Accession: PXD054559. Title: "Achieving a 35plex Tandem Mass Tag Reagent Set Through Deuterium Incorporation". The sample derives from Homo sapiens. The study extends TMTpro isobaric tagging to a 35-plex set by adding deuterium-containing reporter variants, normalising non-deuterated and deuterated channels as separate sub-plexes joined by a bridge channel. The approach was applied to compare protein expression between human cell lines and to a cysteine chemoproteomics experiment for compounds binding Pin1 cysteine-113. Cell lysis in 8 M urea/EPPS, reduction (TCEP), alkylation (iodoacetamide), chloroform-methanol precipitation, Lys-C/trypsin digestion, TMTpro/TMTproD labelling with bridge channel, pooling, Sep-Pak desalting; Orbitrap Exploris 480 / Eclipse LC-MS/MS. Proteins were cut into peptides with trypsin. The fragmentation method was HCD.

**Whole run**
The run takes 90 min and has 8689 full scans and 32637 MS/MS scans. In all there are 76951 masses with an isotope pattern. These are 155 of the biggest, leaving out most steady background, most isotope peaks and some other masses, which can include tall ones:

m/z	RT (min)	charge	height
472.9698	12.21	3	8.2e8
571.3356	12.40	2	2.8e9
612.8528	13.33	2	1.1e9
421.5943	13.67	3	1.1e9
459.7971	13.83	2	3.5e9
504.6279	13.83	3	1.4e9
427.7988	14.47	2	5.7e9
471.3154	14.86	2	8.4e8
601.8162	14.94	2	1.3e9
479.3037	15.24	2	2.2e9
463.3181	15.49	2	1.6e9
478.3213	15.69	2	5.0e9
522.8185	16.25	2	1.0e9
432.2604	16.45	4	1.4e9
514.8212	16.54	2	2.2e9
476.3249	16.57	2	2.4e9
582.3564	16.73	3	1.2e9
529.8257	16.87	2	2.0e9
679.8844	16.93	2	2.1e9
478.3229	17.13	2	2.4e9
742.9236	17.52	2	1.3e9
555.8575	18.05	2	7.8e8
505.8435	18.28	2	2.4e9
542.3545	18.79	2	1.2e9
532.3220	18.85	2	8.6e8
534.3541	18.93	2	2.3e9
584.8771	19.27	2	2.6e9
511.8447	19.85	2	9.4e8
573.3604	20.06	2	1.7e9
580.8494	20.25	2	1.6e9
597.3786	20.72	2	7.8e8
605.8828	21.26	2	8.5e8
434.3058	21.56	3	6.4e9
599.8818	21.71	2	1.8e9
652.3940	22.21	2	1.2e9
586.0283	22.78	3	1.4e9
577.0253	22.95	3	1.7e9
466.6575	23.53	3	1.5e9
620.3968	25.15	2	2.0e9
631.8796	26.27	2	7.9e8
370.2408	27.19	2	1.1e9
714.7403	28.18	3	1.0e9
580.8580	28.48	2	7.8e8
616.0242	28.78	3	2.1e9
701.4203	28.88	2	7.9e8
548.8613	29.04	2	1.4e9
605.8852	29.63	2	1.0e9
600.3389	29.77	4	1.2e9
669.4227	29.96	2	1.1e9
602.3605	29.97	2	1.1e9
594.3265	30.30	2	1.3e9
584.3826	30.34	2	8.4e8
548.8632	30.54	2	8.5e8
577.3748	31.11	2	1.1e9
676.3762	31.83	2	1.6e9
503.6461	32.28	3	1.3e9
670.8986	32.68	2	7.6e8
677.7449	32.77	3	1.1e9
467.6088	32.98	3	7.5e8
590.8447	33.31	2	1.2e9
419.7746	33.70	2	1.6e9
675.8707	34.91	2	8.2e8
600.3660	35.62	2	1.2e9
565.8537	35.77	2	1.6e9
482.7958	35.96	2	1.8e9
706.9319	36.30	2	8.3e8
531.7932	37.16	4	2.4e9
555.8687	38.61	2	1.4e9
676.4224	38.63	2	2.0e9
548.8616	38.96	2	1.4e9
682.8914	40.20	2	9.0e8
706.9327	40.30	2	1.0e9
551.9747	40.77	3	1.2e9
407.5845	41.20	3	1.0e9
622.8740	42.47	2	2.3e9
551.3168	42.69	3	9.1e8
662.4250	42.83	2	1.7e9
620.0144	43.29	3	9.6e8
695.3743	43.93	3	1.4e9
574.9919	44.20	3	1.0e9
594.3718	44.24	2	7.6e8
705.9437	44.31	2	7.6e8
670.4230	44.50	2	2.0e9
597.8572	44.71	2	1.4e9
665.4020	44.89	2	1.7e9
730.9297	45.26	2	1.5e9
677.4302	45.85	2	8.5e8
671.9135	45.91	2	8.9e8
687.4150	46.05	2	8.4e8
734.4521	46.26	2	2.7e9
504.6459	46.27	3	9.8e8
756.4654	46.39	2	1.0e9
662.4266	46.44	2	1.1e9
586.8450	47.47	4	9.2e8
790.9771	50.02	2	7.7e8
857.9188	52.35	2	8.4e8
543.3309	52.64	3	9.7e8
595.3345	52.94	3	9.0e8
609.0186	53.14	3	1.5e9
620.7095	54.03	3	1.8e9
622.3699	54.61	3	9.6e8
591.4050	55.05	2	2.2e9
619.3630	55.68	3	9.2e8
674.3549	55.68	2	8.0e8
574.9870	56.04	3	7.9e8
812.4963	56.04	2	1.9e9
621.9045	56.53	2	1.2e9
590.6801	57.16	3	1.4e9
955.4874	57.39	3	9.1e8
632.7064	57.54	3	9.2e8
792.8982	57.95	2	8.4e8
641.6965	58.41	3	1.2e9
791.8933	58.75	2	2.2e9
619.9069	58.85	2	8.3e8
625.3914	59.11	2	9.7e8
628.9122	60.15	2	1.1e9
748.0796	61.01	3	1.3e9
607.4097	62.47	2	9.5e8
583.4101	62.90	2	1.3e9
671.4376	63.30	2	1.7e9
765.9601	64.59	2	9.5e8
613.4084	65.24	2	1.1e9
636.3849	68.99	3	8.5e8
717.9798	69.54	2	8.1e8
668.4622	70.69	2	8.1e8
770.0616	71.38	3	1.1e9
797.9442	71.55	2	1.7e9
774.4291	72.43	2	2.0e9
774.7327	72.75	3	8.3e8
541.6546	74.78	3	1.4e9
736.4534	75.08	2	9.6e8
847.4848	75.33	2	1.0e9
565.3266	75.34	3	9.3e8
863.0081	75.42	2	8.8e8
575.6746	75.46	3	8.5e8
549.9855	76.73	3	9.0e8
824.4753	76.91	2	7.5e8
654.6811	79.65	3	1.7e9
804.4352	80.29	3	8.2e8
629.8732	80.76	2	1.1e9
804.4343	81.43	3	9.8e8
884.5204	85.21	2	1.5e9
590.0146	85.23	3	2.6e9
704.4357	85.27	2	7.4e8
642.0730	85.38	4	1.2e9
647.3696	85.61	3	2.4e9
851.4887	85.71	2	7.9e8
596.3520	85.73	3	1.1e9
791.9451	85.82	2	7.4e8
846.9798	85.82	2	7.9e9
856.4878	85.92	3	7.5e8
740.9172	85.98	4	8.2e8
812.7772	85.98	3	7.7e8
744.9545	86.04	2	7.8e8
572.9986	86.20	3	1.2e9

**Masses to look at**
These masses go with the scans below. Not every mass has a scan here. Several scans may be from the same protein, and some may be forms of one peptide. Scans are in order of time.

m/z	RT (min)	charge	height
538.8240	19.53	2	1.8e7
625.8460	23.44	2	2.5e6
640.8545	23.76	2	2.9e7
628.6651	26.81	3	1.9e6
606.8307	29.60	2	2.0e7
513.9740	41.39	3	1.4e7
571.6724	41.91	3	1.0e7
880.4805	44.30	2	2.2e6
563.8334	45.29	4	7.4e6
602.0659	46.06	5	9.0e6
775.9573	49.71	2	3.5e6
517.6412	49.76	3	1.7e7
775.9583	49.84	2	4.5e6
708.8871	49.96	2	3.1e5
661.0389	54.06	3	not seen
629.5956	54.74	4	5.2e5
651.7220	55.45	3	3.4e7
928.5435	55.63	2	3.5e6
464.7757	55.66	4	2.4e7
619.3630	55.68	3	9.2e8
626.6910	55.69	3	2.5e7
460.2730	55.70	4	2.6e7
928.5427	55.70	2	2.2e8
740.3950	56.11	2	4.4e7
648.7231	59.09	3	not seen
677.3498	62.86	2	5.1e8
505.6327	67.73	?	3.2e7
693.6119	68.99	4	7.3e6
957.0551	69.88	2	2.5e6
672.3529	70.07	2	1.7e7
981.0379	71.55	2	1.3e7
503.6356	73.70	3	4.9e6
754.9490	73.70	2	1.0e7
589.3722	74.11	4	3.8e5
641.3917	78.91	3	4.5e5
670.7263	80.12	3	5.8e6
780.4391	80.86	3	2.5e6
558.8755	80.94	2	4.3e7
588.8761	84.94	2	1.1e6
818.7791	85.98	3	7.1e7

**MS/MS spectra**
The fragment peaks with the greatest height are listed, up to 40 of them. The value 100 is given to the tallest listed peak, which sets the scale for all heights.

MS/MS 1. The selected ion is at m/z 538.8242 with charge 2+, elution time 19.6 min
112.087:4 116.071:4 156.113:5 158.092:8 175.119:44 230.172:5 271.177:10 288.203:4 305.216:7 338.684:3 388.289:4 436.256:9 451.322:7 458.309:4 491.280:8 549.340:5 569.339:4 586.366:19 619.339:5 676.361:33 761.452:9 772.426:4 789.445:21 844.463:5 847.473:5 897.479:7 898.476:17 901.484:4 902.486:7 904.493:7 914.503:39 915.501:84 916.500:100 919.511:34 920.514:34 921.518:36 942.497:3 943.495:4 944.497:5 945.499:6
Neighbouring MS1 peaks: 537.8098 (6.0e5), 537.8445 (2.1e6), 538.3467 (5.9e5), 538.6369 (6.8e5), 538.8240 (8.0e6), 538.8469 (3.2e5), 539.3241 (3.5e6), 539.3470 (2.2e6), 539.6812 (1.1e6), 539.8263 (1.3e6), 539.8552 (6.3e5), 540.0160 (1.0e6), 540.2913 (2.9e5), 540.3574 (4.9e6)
Top hit: (+304.21)-GEQGLLR
Reliability: 0.98
Fragment annotation: 112.09: immonium R-NH3, 158.09: y1-NH3, 175.12: y1, 271.18: y2-NH3, 288.20: y2, 305.22: intact tag, 458.31: y4, 491.28: b2, 569.34: y5-NH3, 586.37: y5, 619.34: b3, 676.36: b4, 761.45: a5, 772.43: b5-NH3, 789.45: b5

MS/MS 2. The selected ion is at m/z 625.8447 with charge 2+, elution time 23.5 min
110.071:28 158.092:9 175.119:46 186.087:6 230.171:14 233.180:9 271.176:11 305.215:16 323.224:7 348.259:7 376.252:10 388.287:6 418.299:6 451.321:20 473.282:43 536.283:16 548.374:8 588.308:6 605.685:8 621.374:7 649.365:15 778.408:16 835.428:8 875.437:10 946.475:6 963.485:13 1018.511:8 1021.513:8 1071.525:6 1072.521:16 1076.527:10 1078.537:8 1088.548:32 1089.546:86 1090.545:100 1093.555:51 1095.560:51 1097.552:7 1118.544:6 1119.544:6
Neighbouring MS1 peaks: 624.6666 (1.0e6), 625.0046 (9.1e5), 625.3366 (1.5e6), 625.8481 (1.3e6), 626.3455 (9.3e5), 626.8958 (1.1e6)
Top hit: (+304.21)-AC(+57.02)IEGQLR
Reliability: 0.99
Fragment annotation: 158.09: y1-NH3, 175.12: y1, 271.18: y2-NH3, 305.22: intact tag, 348.26: a1, 376.25: b1, 473.28: y4, 536.28: b2, 621.37: a3, 649.37: b3, 778.41: b4, 835.43: b5, 875.44: y7, 963.49: b6

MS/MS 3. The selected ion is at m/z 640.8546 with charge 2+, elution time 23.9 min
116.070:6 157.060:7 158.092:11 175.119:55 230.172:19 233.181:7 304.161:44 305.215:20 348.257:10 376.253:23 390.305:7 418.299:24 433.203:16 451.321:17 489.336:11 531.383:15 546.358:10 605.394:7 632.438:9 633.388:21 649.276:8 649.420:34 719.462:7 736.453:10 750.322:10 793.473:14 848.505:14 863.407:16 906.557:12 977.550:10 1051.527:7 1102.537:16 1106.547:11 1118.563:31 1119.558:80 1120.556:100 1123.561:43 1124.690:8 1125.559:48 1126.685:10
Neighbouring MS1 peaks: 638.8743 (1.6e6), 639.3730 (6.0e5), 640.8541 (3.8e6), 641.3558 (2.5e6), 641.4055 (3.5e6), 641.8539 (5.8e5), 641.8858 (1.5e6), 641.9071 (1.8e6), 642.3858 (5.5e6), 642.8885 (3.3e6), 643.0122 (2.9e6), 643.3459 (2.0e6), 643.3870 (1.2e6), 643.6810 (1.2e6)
Top hit: (+304.21)-LITSEEER
Reliability: 0.99
Fragment annotation: 158.09: y1-NH3, 175.12: y1, 304.16: y2, 305.22: intact tag, 390.31: a1, 418.30: b1, 433.20: y3, 531.38: b2, 632.44: b3, 649.28: y5, 719.46: b4, 750.32: y6, 848.51: b5, 863.41: y7, 977.55: b6

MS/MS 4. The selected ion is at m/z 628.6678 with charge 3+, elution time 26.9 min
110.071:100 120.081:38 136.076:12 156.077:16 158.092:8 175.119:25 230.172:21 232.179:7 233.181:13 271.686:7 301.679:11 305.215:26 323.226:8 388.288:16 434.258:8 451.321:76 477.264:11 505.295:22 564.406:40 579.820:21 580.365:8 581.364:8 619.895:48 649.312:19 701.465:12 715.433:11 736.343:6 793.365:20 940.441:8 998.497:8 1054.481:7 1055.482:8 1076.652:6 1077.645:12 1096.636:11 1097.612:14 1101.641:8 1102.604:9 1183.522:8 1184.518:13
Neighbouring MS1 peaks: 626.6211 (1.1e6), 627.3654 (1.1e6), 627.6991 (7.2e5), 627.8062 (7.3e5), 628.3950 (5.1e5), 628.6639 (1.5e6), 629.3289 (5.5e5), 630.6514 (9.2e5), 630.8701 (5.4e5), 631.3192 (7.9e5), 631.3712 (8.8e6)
Top hit: (+304.21)-GDGN(+0.98)SGFNEHLK(+304.21)
Reliability: 0.90
Fragment annotation: 110.07: immonium H, 120.08: immonium F, 305.22: intact tag, 451.32: y1, 477.26: b2, 564.41: y2, 649.31: b4, 701.47: y3, 736.34: b5, 793.37: b6, 940.44: b7, 1054.48: b8, 1055.48: b8 M+1, 1183.52: b9

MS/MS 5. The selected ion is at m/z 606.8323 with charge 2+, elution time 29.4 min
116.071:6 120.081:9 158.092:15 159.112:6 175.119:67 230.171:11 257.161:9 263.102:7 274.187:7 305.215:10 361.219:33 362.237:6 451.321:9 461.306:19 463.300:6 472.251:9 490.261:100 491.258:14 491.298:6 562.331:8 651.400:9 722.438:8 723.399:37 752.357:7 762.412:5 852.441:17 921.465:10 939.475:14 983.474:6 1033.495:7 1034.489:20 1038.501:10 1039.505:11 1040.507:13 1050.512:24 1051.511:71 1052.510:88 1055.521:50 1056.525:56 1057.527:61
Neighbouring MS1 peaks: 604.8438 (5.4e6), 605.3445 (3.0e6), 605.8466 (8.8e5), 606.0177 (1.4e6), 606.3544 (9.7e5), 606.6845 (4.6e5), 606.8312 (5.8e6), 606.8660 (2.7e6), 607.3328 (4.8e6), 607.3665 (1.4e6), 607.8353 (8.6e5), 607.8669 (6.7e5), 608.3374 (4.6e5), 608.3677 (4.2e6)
Top hit: (+304.21)-GVFDESVR
Reliability: 0.99
Fragment annotation: 120.08: immonium F, 158.09: y1-NH3, 175.12: y1, 257.16: y2-NH3, 263.10: internal FD, 274.19: y2, 305.22: intact tag, 361.22: y3, 362.24: b1, 461.31: b2, 472.25: y4-H2O, 490.26: y4, 723.40: b4, 752.36: y6, 852.44: b5, 921.47: b6-H2O, 939.48: b6

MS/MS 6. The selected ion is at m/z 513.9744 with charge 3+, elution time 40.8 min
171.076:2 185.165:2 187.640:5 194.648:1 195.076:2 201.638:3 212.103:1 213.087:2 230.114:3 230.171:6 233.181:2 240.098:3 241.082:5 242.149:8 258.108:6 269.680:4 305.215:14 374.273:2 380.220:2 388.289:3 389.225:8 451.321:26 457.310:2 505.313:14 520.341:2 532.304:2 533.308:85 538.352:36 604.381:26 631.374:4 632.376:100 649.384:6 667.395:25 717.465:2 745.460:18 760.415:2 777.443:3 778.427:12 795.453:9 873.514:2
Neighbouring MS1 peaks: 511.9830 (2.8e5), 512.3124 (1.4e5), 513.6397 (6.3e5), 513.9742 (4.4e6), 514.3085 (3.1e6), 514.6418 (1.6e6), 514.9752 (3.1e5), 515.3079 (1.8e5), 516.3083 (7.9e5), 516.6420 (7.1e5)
Top hit: (+304.21)-PMVIQESK(+304.21)
Reliability: 0.99
Fragment annotation: 230.11: internal QE-CO, 240.10: internal QE-H2O, 242.15: internal IQ, 258.11: internal QE, 269.68: y2++, 305.22: intact tag, 374.27: a1, 380.22: y7+++, 389.23: y4-H2O++, 451.32: y1, 505.31: a2, 520.34: y2-H2O, 533.31: b2, 538.35: y2, 604.38: a3, 632.38: b3, 649.38: y3-H2O, 667.40: y3, 717.47: a4, 745.46: b4, 777.44: y4-H2O, 778.43: y4-NH3, 795.45: y4, 873.51: b5

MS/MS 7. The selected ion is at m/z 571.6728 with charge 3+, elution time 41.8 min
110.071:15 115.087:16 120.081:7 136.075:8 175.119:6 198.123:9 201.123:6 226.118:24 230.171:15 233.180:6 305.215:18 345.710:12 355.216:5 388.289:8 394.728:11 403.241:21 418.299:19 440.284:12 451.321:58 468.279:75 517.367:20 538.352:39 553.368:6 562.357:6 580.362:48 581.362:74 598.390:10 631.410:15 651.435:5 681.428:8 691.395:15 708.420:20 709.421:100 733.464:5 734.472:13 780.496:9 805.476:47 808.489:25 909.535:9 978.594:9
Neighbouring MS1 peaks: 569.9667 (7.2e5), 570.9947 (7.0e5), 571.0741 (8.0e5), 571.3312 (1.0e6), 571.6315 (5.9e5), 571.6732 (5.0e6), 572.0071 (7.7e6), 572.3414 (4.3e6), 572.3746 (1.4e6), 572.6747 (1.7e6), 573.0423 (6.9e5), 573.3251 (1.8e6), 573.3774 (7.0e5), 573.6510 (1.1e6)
Top hit: (+304.21)-LVNTSENLSK(+304.21)
Reliability: 0.99
Fragment annotation: 305.22: intact tag, 418.30: b1, 451.32: y1, 517.37: b2, 538.35: y2, 631.41: b3, 651.44: y3

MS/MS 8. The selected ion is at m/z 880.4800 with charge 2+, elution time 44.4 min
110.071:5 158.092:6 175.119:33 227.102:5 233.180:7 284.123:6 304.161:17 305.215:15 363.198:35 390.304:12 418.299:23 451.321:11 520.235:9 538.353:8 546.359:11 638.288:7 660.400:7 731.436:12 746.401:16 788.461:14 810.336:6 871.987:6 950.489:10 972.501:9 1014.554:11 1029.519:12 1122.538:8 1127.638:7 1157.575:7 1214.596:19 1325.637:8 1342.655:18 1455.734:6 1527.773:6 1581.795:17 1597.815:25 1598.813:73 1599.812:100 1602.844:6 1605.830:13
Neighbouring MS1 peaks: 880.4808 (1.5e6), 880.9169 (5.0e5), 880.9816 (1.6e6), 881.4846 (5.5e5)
Top hit: (+304.21)-LQGGAGPELISEER
Reliability: 0.99
Fragment annotation: 158.09: y1-NH3, 175.12: y1, 227.10: internal PE, 284.12: internal GPE, 304.16: y2, 305.22: intact tag, 390.30: a1, 418.30: b1, 520.24: y4, 546.36: b2, 660.40: b4, 731.44: b5, 746.40: y6, 788.46: b6, 972.50: y8, 1014.55: b8, 1029.52: y9, 1127.64: b9, 1157.58: y11, 1214.60: y12, 1325.64: y13-NH3, 1342.66: y13

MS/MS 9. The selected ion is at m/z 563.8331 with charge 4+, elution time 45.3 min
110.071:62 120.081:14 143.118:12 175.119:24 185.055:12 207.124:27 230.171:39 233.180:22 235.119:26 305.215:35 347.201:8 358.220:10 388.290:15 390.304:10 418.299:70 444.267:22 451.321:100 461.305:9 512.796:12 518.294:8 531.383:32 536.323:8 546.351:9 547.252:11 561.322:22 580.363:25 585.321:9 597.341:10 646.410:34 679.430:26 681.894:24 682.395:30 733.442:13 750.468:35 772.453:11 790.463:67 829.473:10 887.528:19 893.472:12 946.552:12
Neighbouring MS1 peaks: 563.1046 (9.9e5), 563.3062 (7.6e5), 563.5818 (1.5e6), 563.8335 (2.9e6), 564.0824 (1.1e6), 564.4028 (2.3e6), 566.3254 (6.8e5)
Top hit: (+304.21)-LIDSGVGLAPHHAVEK(+304.21) as its M+1 isotope
Reliability: 0.99
Fragment annotation: 110.07: immonium H, 207.12: internal PH-CO, 235.12: internal PH, 305.22: intact tag, 390.30: a1, 418.30: b1, 444.27: y5++, 451.32: y1, 512.80: y6++, 531.38: b2, 561.32: y7++, 580.36: y2, 646.41: b3, 679.43: y3, 681.89: y10++, 682.40: y10++ M+1, 733.44: b4, 750.47: y4, 772.45: b5-H2O, 790.46: b5, 887.53: y5, 946.55: b7

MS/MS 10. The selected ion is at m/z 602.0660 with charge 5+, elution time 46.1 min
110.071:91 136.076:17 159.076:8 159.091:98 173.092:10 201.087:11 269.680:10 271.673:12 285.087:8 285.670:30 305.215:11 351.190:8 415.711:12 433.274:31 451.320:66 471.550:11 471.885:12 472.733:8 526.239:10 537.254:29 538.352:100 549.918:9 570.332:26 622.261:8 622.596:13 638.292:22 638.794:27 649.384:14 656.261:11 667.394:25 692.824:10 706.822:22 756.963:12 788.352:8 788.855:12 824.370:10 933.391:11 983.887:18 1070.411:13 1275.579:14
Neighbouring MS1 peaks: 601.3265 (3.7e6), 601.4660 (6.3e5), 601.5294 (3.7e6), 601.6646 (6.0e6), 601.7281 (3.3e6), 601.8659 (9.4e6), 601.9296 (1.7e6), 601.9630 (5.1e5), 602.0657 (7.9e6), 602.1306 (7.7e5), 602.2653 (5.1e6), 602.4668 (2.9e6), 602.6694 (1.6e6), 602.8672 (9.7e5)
Top hit: (+304.21)-QHMENEMAHYACDCWDAESK(+304.21)
Reliability: 0.99
Fragment annotation: 110.07: immonium H, 136.08: immonium Y, 159.09: immonium W, 173.09: internal AE-CO, 201.09: internal AE, 269.68: y2++, 285.67: b2++, 305.22: intact tag, 351.19: b3++, 415.71: b4++, 433.27: b1, 451.32: y1, 471.55: b9+++, 471.89: b9+++ M+1, 472.73: b5++, 537.25: b6++, 538.35: y2, 570.33: b2, 622.26: b13+++, 622.60: b13+++ M+1, 638.29: b8++, 638.79: b8++ M+1, 649.38: y3-H2O, 667.39: y3, 706.82: b9++, 756.96: b16+++, 788.35: b10++, 788.86: b10++ M+1, 1275.58: b8

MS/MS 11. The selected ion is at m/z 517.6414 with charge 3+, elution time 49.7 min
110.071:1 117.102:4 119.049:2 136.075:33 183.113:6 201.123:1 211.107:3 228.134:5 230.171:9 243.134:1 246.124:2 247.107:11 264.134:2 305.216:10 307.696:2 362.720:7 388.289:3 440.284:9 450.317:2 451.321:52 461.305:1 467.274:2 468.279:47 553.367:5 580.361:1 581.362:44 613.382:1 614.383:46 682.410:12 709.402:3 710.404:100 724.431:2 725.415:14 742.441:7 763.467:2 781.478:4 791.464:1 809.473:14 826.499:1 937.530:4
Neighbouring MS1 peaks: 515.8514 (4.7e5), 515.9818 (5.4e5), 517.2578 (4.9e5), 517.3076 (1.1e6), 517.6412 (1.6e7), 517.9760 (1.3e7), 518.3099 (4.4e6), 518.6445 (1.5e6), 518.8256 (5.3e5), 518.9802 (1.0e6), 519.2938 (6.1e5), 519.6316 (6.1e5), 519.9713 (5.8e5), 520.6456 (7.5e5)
Top hit: (+304.21)-YLEVQYK(+304.21)
Reliability: 0.85
Fragment annotation: 136.08: immonium Y, 228.13: internal VQ, 243.13: internal LE, 305.22: intact tag, 307.70: y2++, 440.28: a1, 451.32: y1, 468.28: b1, 553.37: a2, 581.36: b2, 614.38: y2, 682.41: a3, 710.40: b3, 724.43: y3-H2O, 725.42: y3-NH3, 742.44: y3, 781.48: a4, 791.46: b4-H2O, 809.47: b4, 937.53: b5

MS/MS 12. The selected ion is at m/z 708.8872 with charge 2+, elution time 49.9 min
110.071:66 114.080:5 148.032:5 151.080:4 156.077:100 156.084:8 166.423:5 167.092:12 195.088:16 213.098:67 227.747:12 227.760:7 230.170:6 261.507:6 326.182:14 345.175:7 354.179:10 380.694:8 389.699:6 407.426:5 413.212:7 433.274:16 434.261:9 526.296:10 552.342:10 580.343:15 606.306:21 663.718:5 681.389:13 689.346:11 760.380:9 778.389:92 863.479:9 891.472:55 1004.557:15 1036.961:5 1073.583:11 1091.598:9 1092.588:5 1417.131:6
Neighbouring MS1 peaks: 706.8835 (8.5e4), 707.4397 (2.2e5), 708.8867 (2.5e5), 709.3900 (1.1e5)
Top hit: (+304.21)-EGDTAILSLGH
Reliability: 0.99
Fragment annotation: 110.07: immonium H, 156.08: y1, 195.09: y2-H2O, 213.10: y2, 326.18: y3, 413.21: y4, 434.26: b1, 526.30: y5, 606.31: b3, 689.35: b4-H2O, 760.38: b5-H2O, 778.39: b5, 863.48: a6, 891.47: b6, 1004.56: b7, 1073.58: b8-H2O, 1091.60: b8

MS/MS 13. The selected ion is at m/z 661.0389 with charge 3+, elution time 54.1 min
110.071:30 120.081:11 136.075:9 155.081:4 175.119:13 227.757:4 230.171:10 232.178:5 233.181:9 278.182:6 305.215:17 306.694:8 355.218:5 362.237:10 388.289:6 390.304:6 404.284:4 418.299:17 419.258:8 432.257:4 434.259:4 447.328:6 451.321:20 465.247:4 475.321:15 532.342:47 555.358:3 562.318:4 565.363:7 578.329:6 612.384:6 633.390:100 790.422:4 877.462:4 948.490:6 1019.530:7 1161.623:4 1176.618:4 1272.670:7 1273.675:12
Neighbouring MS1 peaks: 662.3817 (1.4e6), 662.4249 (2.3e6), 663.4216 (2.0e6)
Top hit: (+304.21)-LHGPPGVASAC(+57.02)QLLTR
Reliability: 0.99
Fragment annotation: 110.07: immonium H, 175.12: y1, 278.18: b2++, 305.22: intact tag, 306.69: b3++, 355.22: b4++, 390.30: a1, 418.30: b1, 432.26: b6++, 555.36: b2, 612.38: b3, 790.42: y6, 948.49: y8, 1019.53: y9, 1272.67: y12

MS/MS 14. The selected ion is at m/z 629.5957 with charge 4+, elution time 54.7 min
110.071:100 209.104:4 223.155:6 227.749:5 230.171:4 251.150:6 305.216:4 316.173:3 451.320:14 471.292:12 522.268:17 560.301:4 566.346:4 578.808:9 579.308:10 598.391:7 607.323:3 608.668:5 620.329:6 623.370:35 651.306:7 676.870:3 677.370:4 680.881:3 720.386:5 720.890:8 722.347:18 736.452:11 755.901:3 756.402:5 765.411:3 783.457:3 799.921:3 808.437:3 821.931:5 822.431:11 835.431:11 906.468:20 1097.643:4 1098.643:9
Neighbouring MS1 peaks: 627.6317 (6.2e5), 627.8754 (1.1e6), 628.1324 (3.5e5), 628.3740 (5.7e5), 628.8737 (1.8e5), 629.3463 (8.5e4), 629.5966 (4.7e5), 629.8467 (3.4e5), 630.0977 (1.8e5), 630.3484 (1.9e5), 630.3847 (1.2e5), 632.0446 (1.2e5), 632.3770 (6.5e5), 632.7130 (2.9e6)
Top hit: (+304.21)-EGC(+57.02)ALAHLTLSANHLGDK(+304.21)
Reliability: 0.99
Fragment annotation: 110.07: immonium H, 209.10: internal AH, 223.16: internal HL-CO, 251.15: internal HL, 305.22: intact tag, 451.32: y1, 522.27: b7++, 566.35: y2, 578.81: b8++, 579.31: b8++ M+1, 620.33: b9-H2O++, 623.37: y3, 651.31: b3, 676.87: b10-H2O++, 677.37: b10-H2O++ M+1, 720.39: b11-H2O++, 720.89: b11-H2O++ M+1, 722.35: b4, 736.45: y4, 755.90: b12-H2O++, 756.40: b12-H2O++ M+1, 821.93: b13++, 835.43: b5, 906.47: b6

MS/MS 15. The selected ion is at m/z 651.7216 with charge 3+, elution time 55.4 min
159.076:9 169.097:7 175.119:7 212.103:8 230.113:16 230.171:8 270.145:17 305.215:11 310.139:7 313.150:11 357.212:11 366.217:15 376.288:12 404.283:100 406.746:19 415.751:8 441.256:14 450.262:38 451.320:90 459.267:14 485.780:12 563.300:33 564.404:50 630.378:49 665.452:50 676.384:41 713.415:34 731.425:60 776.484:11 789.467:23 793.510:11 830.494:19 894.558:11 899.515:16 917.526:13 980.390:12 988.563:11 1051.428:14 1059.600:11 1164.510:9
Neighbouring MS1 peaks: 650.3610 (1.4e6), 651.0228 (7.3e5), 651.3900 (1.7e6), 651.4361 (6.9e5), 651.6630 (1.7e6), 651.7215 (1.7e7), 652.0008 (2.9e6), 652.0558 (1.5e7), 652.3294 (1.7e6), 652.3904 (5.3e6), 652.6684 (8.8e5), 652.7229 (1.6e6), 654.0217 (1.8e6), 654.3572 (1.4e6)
Top hit: (+304.21)-VPETVSAATQTIK(+304.21)
Reliability: 0.99
Fragment annotation: 159.08: internal SA, 212.10: internal TQ-H2O, 230.11: internal TQ, 305.22: intact tag, 376.29: a1, 404.28: b1, 451.32: y1, 564.40: y2, 630.38: b3, 665.45: y3, 713.42: b4-H2O, 731.43: b4, 776.48: y4-NH3, 793.51: y4, 830.49: b5, 894.56: y5, 899.52: b6-H2O, 917.53: b6, 988.56: b7, 1059.60: b8

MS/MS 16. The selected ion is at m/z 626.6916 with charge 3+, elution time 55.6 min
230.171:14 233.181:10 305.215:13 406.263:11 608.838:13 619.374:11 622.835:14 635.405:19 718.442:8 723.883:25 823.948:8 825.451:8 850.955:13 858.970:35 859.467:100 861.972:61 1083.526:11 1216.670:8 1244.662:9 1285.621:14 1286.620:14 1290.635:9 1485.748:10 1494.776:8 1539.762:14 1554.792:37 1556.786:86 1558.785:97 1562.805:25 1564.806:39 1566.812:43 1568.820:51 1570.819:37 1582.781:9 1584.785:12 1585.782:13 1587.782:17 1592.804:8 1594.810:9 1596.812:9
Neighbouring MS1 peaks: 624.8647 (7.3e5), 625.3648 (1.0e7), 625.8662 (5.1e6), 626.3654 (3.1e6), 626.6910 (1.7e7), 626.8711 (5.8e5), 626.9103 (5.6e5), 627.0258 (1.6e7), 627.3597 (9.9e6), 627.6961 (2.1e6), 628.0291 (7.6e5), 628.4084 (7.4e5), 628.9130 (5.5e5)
Top hit: unidentified

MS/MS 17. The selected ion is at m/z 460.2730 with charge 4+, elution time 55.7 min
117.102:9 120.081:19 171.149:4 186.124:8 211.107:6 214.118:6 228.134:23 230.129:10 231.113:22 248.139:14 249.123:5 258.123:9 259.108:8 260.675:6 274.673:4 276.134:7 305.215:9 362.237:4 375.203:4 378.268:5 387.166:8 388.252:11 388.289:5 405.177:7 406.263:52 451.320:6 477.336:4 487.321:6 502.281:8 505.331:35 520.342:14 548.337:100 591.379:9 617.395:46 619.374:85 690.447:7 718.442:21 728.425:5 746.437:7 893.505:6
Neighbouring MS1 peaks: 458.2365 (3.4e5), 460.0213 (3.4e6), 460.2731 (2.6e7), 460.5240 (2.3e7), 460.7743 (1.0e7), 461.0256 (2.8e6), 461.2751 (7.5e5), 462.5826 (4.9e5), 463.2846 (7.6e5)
Top hit: (+304.21)-TVNVVQFEPS(-18.01)K(+304.21)
Reliability: 0.90
Fragment annotation: 120.08: immonium F, 186.12: internal VN-CO, 214.12: internal VN, 228.13: internal VQ, 248.14: internal QF-CO, 260.68: y2++, 276.13: internal QF, 305.22: intact tag, 375.20: internal VQF, 378.27: a1, 387.17: internal QFE-H2O, 405.18: internal QFE, 406.26: b1, 451.32: y1, 477.34: a2, 487.32: b2-H2O, 502.28: y6-H2O++, 505.33: b2, 520.34: y2, 591.38: a3, 617.40: y3, 619.37: b3, 690.45: a4, 718.44: b4, 728.43: y4-H2O, 746.44: y4, 893.51: y5

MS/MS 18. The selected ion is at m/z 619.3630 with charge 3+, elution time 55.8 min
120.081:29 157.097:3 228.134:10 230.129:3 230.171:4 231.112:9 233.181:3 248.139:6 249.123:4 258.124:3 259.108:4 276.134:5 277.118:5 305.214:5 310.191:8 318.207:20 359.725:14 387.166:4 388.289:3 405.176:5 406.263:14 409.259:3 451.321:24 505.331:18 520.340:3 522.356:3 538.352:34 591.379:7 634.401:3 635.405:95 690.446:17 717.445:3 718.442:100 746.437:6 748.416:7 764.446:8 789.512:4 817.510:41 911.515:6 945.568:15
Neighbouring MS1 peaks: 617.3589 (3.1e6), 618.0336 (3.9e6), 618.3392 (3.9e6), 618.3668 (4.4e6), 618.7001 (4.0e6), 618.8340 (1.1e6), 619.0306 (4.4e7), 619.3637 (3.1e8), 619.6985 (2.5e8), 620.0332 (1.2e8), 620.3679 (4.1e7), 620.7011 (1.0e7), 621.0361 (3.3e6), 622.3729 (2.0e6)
Against scan 17, this peptide measures about 18.00 Da heavier. Shared peaks include that scan's b1, b2, b4 and y1. Shifted by that mass: scan 17's y2 to 538.35, y3 to 635.41, y4 to 764.45, y5 to 911.52.
Top hit: (+304.21)-TVNVVQFEPSK(+304.21)
Reliability: 0.99
Fragment annotation: 120.08: immonium F, 228.13: internal VQ, 248.14: internal QF-CO, 249.12: internal FE-CO, 259.11: internal FE-H2O, 276.13: internal QF, 277.12: internal FE, 305.21: intact tag, 318.21: y3++, 387.17: internal QFE-H2O, 405.18: internal QFE, 406.26: b1, 451.32: y1, 505.33: b2, 520.34: y2-H2O, 538.35: y2, 591.38: a3, 635.41: y3, 690.45: a4, 718.44: b4, 746.44: y4-H2O, 764.45: y4, 789.51: a5, 817.51: b5, 911.52: y5, 945.57: b6

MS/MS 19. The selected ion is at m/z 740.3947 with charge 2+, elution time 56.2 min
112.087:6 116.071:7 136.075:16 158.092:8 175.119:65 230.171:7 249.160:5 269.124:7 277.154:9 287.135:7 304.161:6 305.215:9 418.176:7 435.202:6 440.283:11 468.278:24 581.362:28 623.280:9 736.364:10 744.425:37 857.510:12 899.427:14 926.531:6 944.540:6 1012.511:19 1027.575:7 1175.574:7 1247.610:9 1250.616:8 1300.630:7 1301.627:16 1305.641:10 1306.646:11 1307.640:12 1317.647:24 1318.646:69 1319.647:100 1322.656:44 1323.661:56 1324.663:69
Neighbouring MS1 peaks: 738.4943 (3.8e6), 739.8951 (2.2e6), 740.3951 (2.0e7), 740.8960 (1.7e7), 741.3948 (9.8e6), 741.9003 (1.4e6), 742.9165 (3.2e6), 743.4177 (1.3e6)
Top hit: (+304.21)-YLYLSTMER
Reliability: 0.99
Fragment annotation: 112.09: immonium R-NH3, 136.08: immonium Y, 158.09: y1-NH3, 175.12: y1, 287.14: y2-NH3, 304.16: y2, 305.22: intact tag, 418.18: y3-NH3, 435.20: y3, 440.28: a1, 468.28: b1, 581.36: b2, 623.28: y5, 736.36: y6, 744.43: b3, 857.51: b4, 899.43: y7, 926.53: b5-H2O, 944.54: b5, 1012.51: y8, 1027.58: b6-H2O

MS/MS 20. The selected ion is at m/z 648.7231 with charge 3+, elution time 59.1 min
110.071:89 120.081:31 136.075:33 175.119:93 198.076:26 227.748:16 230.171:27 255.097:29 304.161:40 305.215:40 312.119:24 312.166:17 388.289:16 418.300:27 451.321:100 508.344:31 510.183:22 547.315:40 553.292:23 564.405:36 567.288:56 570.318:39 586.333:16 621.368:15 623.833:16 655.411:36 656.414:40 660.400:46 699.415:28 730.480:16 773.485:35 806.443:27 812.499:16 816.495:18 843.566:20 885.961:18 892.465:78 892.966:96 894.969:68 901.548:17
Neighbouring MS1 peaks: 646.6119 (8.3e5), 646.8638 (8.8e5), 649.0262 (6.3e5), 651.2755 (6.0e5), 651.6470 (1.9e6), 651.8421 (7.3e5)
Top hit: (+304.21)-NQLLQQVDHLK(+304.21)
Reliability: 0.99
Fragment annotation: 110.07: immonium H, 305.22: intact tag, 451.32: y1, 547.32: b2, 564.41: y2, 586.33: y7++, 660.40: b3, 699.42: y9++, 773.49: b4, 816.50: y4, 901.55: b5

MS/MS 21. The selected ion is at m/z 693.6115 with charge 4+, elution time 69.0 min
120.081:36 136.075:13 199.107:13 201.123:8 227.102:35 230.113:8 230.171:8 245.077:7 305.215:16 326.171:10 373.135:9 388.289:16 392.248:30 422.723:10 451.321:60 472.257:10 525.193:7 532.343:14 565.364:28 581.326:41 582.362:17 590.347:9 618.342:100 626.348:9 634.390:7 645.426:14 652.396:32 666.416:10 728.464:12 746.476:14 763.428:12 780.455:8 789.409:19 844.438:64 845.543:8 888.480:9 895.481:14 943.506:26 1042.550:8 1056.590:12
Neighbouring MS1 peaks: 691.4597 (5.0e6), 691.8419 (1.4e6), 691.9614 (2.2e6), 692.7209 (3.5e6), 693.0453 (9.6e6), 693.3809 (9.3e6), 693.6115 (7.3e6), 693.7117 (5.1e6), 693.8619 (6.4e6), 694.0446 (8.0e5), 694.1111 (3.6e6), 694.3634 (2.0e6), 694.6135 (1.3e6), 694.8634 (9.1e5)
Top hit: (+304.21)-SPEPEVLSTQEDLFDQSNK(+304.21)
Reliability: 0.99
Fragment annotation: 120.08: immonium F, 199.11: internal PE-CO, 201.12: internal LS, 227.10: internal PE, 230.11: internal TQ, 245.08: internal ED, 305.22: intact tag, 326.17: internal PEV, 373.14: internal QED, 392.25: b1, 451.32: y1, 565.36: y2, 590.35: a3, 618.34: b3, 634.39: y3-H2O, 652.40: y3, 763.43: y4-NH3, 780.46: y4, 844.44: b5, 895.48: y5, 943.51: b6, 1042.55: y6, 1056.59: b7

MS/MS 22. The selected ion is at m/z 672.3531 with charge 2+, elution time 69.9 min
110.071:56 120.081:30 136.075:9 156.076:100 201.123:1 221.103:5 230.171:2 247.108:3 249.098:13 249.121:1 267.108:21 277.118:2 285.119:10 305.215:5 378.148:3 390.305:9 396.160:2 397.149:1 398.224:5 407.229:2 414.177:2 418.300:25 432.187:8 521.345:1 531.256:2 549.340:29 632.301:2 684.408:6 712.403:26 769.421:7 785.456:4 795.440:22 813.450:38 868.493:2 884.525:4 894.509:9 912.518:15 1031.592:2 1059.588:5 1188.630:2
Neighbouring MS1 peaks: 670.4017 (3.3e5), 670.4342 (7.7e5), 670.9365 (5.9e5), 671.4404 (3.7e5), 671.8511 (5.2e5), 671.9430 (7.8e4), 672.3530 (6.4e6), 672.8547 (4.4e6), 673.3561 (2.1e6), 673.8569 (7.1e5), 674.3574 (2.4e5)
Top hit: (+304.21)-IMYTVFEH
Reliability: 0.99
Fragment annotation: 110.07: immonium H, 120.08: immonium F, 136.08: immonium Y, 156.08: y1, 201.12: internal TV, 249.12: internal FE-CO, 267.11: y2-H2O, 277.12: internal FE, 285.12: y2, 305.22: intact tag, 378.15: internal MYT-H2O, 390.31: a1, 396.16: internal MYT, 414.18: y3-H2O, 418.30: b1, 432.19: y3, 521.35: a2, 531.26: y4, 549.34: b2, 632.30: y5, 684.41: a3, 712.40: b3, 785.46: a4, 795.44: b4-H2O, 813.45: b4, 884.53: a5, 894.51: b5-H2O, 912.52: b5, 1031.59: a6, 1059.59: b6, 1188.63: b7

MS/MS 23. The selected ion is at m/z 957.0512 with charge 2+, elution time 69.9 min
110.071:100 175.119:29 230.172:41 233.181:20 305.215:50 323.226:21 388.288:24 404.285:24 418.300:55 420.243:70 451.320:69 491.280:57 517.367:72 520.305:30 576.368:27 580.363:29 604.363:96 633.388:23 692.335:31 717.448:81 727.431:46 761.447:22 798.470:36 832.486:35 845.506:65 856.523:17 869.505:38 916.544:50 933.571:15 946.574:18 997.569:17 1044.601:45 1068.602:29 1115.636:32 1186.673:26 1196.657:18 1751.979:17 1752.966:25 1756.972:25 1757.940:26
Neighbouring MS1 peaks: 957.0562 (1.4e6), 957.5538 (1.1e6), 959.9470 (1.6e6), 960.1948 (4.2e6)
Top hit: (+304.21)-DALLQAQAAFEK(+304.21)
Reliability: 0.99
Fragment annotation: 305.22: intact tag, 420.24: b1, 451.32: y1, 491.28: b2, 576.37: a3, 580.36: y2, 604.36: b3, 717.45: b4, 727.43: y3, 798.47: y4, 845.51: b5, 869.51: y5, 916.54: b6, 997.57: y6, 1044.60: b7, 1068.60: y7, 1115.64: b8, 1186.67: b9, 1196.66: y8

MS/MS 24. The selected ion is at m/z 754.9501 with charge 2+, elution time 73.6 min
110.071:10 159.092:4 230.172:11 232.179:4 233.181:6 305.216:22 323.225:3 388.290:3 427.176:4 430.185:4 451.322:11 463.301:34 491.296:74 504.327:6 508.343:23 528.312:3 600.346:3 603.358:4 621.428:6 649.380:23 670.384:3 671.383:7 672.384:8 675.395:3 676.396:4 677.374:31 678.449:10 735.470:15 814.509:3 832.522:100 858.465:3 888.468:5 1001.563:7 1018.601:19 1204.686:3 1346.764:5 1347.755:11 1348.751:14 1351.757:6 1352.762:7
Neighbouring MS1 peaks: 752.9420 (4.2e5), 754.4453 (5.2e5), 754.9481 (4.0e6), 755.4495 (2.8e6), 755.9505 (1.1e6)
Top hit: (+304.21)-WWPGGLGK(+304.21)
Reliability: 0.99
Fragment annotation: 159.09: immonium W, 305.22: intact tag, 451.32: y1, 463.30: a1, 491.30: b1, 508.34: y2, 621.43: y3, 649.38: a2, 677.37: b2, 678.45: y4, 735.47: y5, 832.52: y6, 888.47: b5, 1001.56: b6, 1018.60: y7

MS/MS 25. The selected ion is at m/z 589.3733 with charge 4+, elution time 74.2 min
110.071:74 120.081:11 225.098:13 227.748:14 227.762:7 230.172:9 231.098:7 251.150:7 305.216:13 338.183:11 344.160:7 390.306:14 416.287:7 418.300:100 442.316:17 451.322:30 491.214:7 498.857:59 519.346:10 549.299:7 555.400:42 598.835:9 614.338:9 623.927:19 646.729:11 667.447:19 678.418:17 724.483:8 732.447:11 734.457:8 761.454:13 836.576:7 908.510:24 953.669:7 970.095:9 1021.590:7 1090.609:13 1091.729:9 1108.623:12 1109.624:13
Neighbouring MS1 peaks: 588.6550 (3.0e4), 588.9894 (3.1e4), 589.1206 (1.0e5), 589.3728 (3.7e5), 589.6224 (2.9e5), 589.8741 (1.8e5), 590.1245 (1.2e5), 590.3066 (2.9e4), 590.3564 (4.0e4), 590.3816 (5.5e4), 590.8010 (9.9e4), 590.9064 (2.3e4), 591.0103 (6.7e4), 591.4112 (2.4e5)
Top hit: (+304.21)-IPYTELSHIIK(+304.21)K(+304.21)
Reliability: 0.99
Fragment annotation: 110.07: immonium H, 225.10: internal SH, 231.10: internal TE, 251.15: internal HI, 305.22: intact tag, 338.18: internal LSH, 390.31: a1, 416.29: y5+++, 418.30: b1, 442.32: y2++, 451.32: y1, 491.21: internal PYTE, 498.86: y3++, 555.40: y4++, 614.34: b8-H2O++, 623.93: y5++, 667.45: y6++, 678.42: b3, 761.45: b4-H2O, 908.51: b5, 1021.59: b6, 1090.61: b7-H2O, 1108.62: b7, 1109.62: b7 M+1

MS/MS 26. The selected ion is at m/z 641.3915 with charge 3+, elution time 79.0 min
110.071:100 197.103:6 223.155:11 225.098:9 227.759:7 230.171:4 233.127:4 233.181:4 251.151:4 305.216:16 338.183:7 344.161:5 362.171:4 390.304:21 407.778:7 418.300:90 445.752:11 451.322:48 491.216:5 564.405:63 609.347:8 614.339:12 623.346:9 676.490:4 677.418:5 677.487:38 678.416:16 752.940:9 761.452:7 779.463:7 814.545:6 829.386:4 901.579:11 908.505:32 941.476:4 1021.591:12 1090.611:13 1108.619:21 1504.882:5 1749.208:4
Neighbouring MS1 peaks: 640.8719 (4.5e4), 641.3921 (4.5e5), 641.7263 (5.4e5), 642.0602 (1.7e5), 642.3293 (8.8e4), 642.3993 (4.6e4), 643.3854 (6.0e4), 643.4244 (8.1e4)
Compared with scan 25, the neutral mass is about 432.31 Da lighter. Recurring here: that scan's b1, b3, b5, b6, b7 and y1. Moved by the same mass, divided by the ion's charge: that scan's y5++ to 407.78 (y4++ here).
Top hit: (+304.21)-IPYTELSHIIK(+304.21)
Reliability: 0.99
Fragment annotation: 110.07: immonium H, 197.10: internal SH-CO, 223.16: internal HI-CO, 225.10: internal SH, 251.15: internal HI, 305.22: intact tag, 338.18: internal LSH, 344.16: internal PYT-H2O, 362.17: internal PYT, 390.30: a1, 407.78: y4++, 418.30: b1, 451.32: y1, 491.22: internal PYTE, 564.41: y2, 614.34: b8-H2O++, 623.35: b8++, 677.49: y3, 678.42: b3, 752.94: y10++, 761.45: b4-H2O, 779.46: b4, 814.55: y4, 901.58: y5, 908.51: b5, 1021.59: b6, 1090.61: b7-H2O, 1108.62: b7, 1504.88: y10

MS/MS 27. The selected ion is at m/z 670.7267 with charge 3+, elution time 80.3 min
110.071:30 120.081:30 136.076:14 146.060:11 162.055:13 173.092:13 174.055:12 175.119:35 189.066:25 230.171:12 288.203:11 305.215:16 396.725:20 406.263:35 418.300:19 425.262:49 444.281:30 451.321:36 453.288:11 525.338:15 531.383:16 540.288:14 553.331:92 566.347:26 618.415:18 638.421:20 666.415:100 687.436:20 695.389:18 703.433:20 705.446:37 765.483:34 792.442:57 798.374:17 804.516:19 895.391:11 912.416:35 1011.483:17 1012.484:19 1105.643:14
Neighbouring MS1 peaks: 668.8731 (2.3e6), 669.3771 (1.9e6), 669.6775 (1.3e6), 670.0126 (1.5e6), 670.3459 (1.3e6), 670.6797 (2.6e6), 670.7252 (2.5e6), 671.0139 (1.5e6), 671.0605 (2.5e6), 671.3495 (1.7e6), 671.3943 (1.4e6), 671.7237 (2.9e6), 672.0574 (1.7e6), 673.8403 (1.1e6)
Top hit: (+304.21)-LLSSVTAELPEDK(+304.21)
Reliability: 0.99
Fragment annotation: 305.22: intact tag, 396.73: y4++, 418.30: b1, 451.32: y1, 531.38: b2, 566.35: y2, 618.42: b3, 687.44: b4-H2O, 695.39: y3, 705.45: b4, 792.44: y4, 804.52: b5, 1105.64: b8

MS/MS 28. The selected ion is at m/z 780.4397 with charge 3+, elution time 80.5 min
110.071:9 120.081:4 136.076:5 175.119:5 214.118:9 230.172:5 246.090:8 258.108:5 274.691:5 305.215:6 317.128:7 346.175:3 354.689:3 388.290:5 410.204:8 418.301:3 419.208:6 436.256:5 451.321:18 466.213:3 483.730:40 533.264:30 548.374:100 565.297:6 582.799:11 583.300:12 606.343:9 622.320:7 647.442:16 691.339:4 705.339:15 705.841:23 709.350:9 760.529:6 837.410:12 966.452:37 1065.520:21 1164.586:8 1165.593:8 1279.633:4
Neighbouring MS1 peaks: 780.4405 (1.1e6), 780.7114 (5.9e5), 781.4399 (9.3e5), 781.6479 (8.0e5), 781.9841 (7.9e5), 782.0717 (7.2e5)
Top hit: (+304.21)-MEGSQEVVNMAVIVPK(+304.21)
Reliability: 0.99
Fragment annotation: 214.12: internal VN, 246.09: internal NM, 258.11: internal QE, 274.69: y2++, 305.22: intact tag, 317.13: internal NMA, 436.26: b1, 451.32: y1, 548.37: y2, 565.30: b2, 622.32: b3, 647.44: y3, 691.34: b4-H2O, 709.35: b4, 760.53: y4, 837.41: b5, 966.45: b6, 1065.52: b7, 1164.59: b8, 1165.59: b8 M+1

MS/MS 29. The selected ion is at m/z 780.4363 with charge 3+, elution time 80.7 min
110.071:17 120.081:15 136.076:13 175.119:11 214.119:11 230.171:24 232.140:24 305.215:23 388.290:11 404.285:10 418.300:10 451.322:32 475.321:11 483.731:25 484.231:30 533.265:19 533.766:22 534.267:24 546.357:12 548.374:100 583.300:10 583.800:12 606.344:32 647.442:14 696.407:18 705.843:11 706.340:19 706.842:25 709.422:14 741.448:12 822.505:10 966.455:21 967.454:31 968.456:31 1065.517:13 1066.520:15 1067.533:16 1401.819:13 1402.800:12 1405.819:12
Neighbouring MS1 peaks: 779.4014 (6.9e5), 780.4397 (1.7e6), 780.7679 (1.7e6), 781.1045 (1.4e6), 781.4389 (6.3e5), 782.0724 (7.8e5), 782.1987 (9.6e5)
The same precursor as scan 28 and at about the same time. Shared peaks include scan 28's b6, b7, y1, y2 and y3.
Top hit: (+304.21)-MEGSQEVVNMAVIVPK(+304.21)
Reliability: 0.90
Fragment annotation: 305.22: intact tag, 451.32: y1, 548.37: y2, 647.44: y3, 966.46: b6, 1065.52: b7, 1066.52: b7 M+1

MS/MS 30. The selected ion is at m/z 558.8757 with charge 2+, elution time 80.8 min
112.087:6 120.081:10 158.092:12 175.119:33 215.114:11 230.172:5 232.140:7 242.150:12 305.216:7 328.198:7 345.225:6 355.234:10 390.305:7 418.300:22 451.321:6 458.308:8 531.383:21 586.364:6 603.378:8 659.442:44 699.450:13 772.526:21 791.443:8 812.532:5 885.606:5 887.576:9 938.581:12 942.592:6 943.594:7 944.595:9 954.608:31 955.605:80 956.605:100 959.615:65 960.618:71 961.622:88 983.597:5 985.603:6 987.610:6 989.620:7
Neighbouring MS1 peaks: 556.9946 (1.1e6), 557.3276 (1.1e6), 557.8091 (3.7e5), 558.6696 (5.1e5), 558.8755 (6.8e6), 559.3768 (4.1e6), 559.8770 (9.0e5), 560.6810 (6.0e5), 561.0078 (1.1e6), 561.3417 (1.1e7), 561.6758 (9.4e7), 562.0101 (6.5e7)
Top hit: (+304.21)-LLQLLGR
Reliability: 0.65
Could also be: (+304.21)-LIQLLGR, probability 0.35
Fragment annotation, assuming the first: 112.09: immonium R-NH3, 158.09: y1-NH3, 175.12: y1, 215.11: y2-NH3, 232.14: y2, 305.22: intact tag, 328.20: y3-NH3, 345.23: y3, 355.23: internal LQL, 390.31: a1, 418.30: b1, 458.31: y4, 531.38: b2, 586.36: y5, 659.44: b3, 699.45: y6, 772.53: b4, 885.61: b5

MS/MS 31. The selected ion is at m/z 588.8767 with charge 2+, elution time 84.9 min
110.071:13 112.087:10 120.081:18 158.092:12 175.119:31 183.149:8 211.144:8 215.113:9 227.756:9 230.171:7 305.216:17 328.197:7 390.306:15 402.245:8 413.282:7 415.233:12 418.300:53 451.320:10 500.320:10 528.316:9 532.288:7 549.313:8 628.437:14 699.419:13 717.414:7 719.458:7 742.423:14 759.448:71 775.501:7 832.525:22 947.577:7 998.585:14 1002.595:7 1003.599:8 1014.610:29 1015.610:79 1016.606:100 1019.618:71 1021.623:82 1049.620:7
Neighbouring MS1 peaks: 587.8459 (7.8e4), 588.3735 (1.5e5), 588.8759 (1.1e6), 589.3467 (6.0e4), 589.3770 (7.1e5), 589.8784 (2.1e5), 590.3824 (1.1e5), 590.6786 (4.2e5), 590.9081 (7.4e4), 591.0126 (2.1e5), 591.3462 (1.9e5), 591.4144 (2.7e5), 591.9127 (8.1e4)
Top hit: (+304.21)-LPLFGLGR
Reliability: 0.99
Fragment annotation: 112.09: immonium R-NH3, 120.08: immonium F, 158.09: y1-NH3, 175.12: y1, 215.11: y2-NH3, 305.22: intact tag, 328.20: y3-NH3, 390.31: a1, 402.25: y4, 415.23: internal PLFG, 418.30: b1, 528.32: internal PLFGL, 532.29: y5-NH3, 549.31: y5, 628.44: b3, 742.42: y7-NH3, 759.45: y7, 775.50: b4, 832.53: b5

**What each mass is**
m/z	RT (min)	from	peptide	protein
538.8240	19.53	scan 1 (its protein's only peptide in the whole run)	(+304.21)-GEQGLLR	TPD52 (or a close relative) (rests on one peptide)
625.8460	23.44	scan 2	(+304.21)-AC(+57.02)IEGQLR	TONSL
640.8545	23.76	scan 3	(+304.21)-LITSEEER	TP53BP1
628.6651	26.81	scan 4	(+304.21)-GDGN(+0.98)SGFNEHLK(+304.21)	TP53BP1
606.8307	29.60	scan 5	(+304.21)-GVFDESVR	INTS5
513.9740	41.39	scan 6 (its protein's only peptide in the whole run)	(+304.21)-PMVIQESK(+304.21)	CLSPN (rests on one peptide)
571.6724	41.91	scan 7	(+304.21)-LVNTSENLSK(+304.21)	VTI1B
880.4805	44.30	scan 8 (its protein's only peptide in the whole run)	(+304.21)-LQGGAGPELISEER	MLPH (rests on one peptide)
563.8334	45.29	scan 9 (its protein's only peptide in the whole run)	(+304.21)-LIDSGVGLAPHHAVEK(+304.21) as its M+1 isotope	KDM5A (rests on one peptide)
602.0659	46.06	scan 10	(+304.21)-QHMENEMAHYACDCWDAESK(+304.21)	GARS1
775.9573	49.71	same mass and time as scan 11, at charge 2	(+304.21)-YLEVQYK(+304.21)	-
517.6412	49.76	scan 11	(+304.21)-YLEVQYK(+304.21)	-
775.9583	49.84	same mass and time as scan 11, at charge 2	(+304.21)-YLEVQYK(+304.21)	-
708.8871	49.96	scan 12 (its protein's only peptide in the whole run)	(+304.21)-EGDTAILSLGH	TRMT61A (rests on one peptide)
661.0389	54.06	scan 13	(+304.21)-LHGPPGVASAC(+57.02)QLLTR	INTS5
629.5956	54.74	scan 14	(+304.21)-EGC(+57.02)ALAHLTLSANHLGDK(+304.21)	TONSL
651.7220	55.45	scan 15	(+304.21)-VPETVSAATQTIK(+304.21)	TP53BP1
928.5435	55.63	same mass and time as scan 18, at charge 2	(+304.21)-TVNVVQFEPSK(+304.21)	GARS1
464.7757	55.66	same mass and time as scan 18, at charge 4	(+304.21)-TVNVVQFEPSK(+304.21)	GARS1
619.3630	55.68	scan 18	(+304.21)-TVNVVQFEPSK(+304.21)	GARS1
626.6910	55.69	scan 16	unassigned	-
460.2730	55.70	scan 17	(+304.21)-TVNVVQFEPS(-18.01)K(+304.21)	GARS1
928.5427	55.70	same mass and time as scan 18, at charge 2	(+304.21)-TVNVVQFEPSK(+304.21)	GARS1
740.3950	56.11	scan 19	(+304.21)-YLYLSTMER	CPSF1
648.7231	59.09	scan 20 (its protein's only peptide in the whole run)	(+304.21)-NQLLQQVDHLK(+304.21)	MAF (rests on one peptide)
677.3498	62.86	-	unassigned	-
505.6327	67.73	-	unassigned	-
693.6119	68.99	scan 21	(+304.21)-SPEPEVLSTQEDLFDQSNK(+304.21)	TP53BP1
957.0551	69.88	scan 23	(+304.21)-DALLQAQAAFEK(+304.21)	TONSL
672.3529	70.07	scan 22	(+304.21)-IMYTVFEH	GARS1
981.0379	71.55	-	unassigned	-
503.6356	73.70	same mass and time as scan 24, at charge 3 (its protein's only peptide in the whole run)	(+304.21)-WWPGGLGK(+304.21)	ACOX1 (rests on one peptide)
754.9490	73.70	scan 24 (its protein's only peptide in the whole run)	(+304.21)-WWPGGLGK(+304.21)	ACOX1 (rests on one peptide)
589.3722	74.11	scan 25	(+304.21)-IPYTELSHIIK(+304.21)K(+304.21)	KAT2A
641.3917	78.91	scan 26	(+304.21)-IPYTELSHIIK(+304.21)	KAT2A
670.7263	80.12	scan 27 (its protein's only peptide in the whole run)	(+304.21)-LLSSVTAELPEDK(+304.21)	QTRT2 (rests on one peptide)
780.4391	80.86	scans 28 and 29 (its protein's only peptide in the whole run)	(+304.21)-MEGSQEVVNMAVIVPK(+304.21)	WDFY2 (rests on one peptide)
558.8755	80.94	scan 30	(+304.21)-LLQLLGR (I or L uncertain)	MRPS34 (or a close relative)
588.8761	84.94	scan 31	(+304.21)-LPLFGLGR	MRPS34
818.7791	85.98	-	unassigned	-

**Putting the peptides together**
- Scans 2, 14 and 23: 3 peptides of Tonsoku-like protein (TONSL, Q96HA7). These scans cover residues 128-139, 536-543 and 1246-1263 of its 1378 residues.
- Scans 3, 4, 15 and 21: 4 peptides of TP53-binding protein 1 (TP53BP1, Q12888). These scans cover residues 74-85, 294-312, 1163-1175 and 1670-1677 of its 1972 residues.
- Scans 5 and 13: 2 peptides of Integrator complex subunit 5 (INTS5, Q6P9B9). These scans cover residues 79-86 and 661-676 of its 1019 residues.
- Scans 10, 17, 18 and 22: 3 peptides of Glycine--tRNA ligase (GARS1, P41250). These scans cover residues 431-450, 491-501 and 584-591 of its 739 residues.
- Scans 25 and 26: 2 peptides of Histone acetyltransferase KAT2A (KAT2A, Q92830). These scans cover residues 659-670 of its 837 residues.
- Scans 30 and 31: 2 peptides of Small ribosomal subunit protein mS34 (MRPS34, P82930). These scans cover residues 64-78 of its 218 residues. 1 of the peptides could also come from a close relative.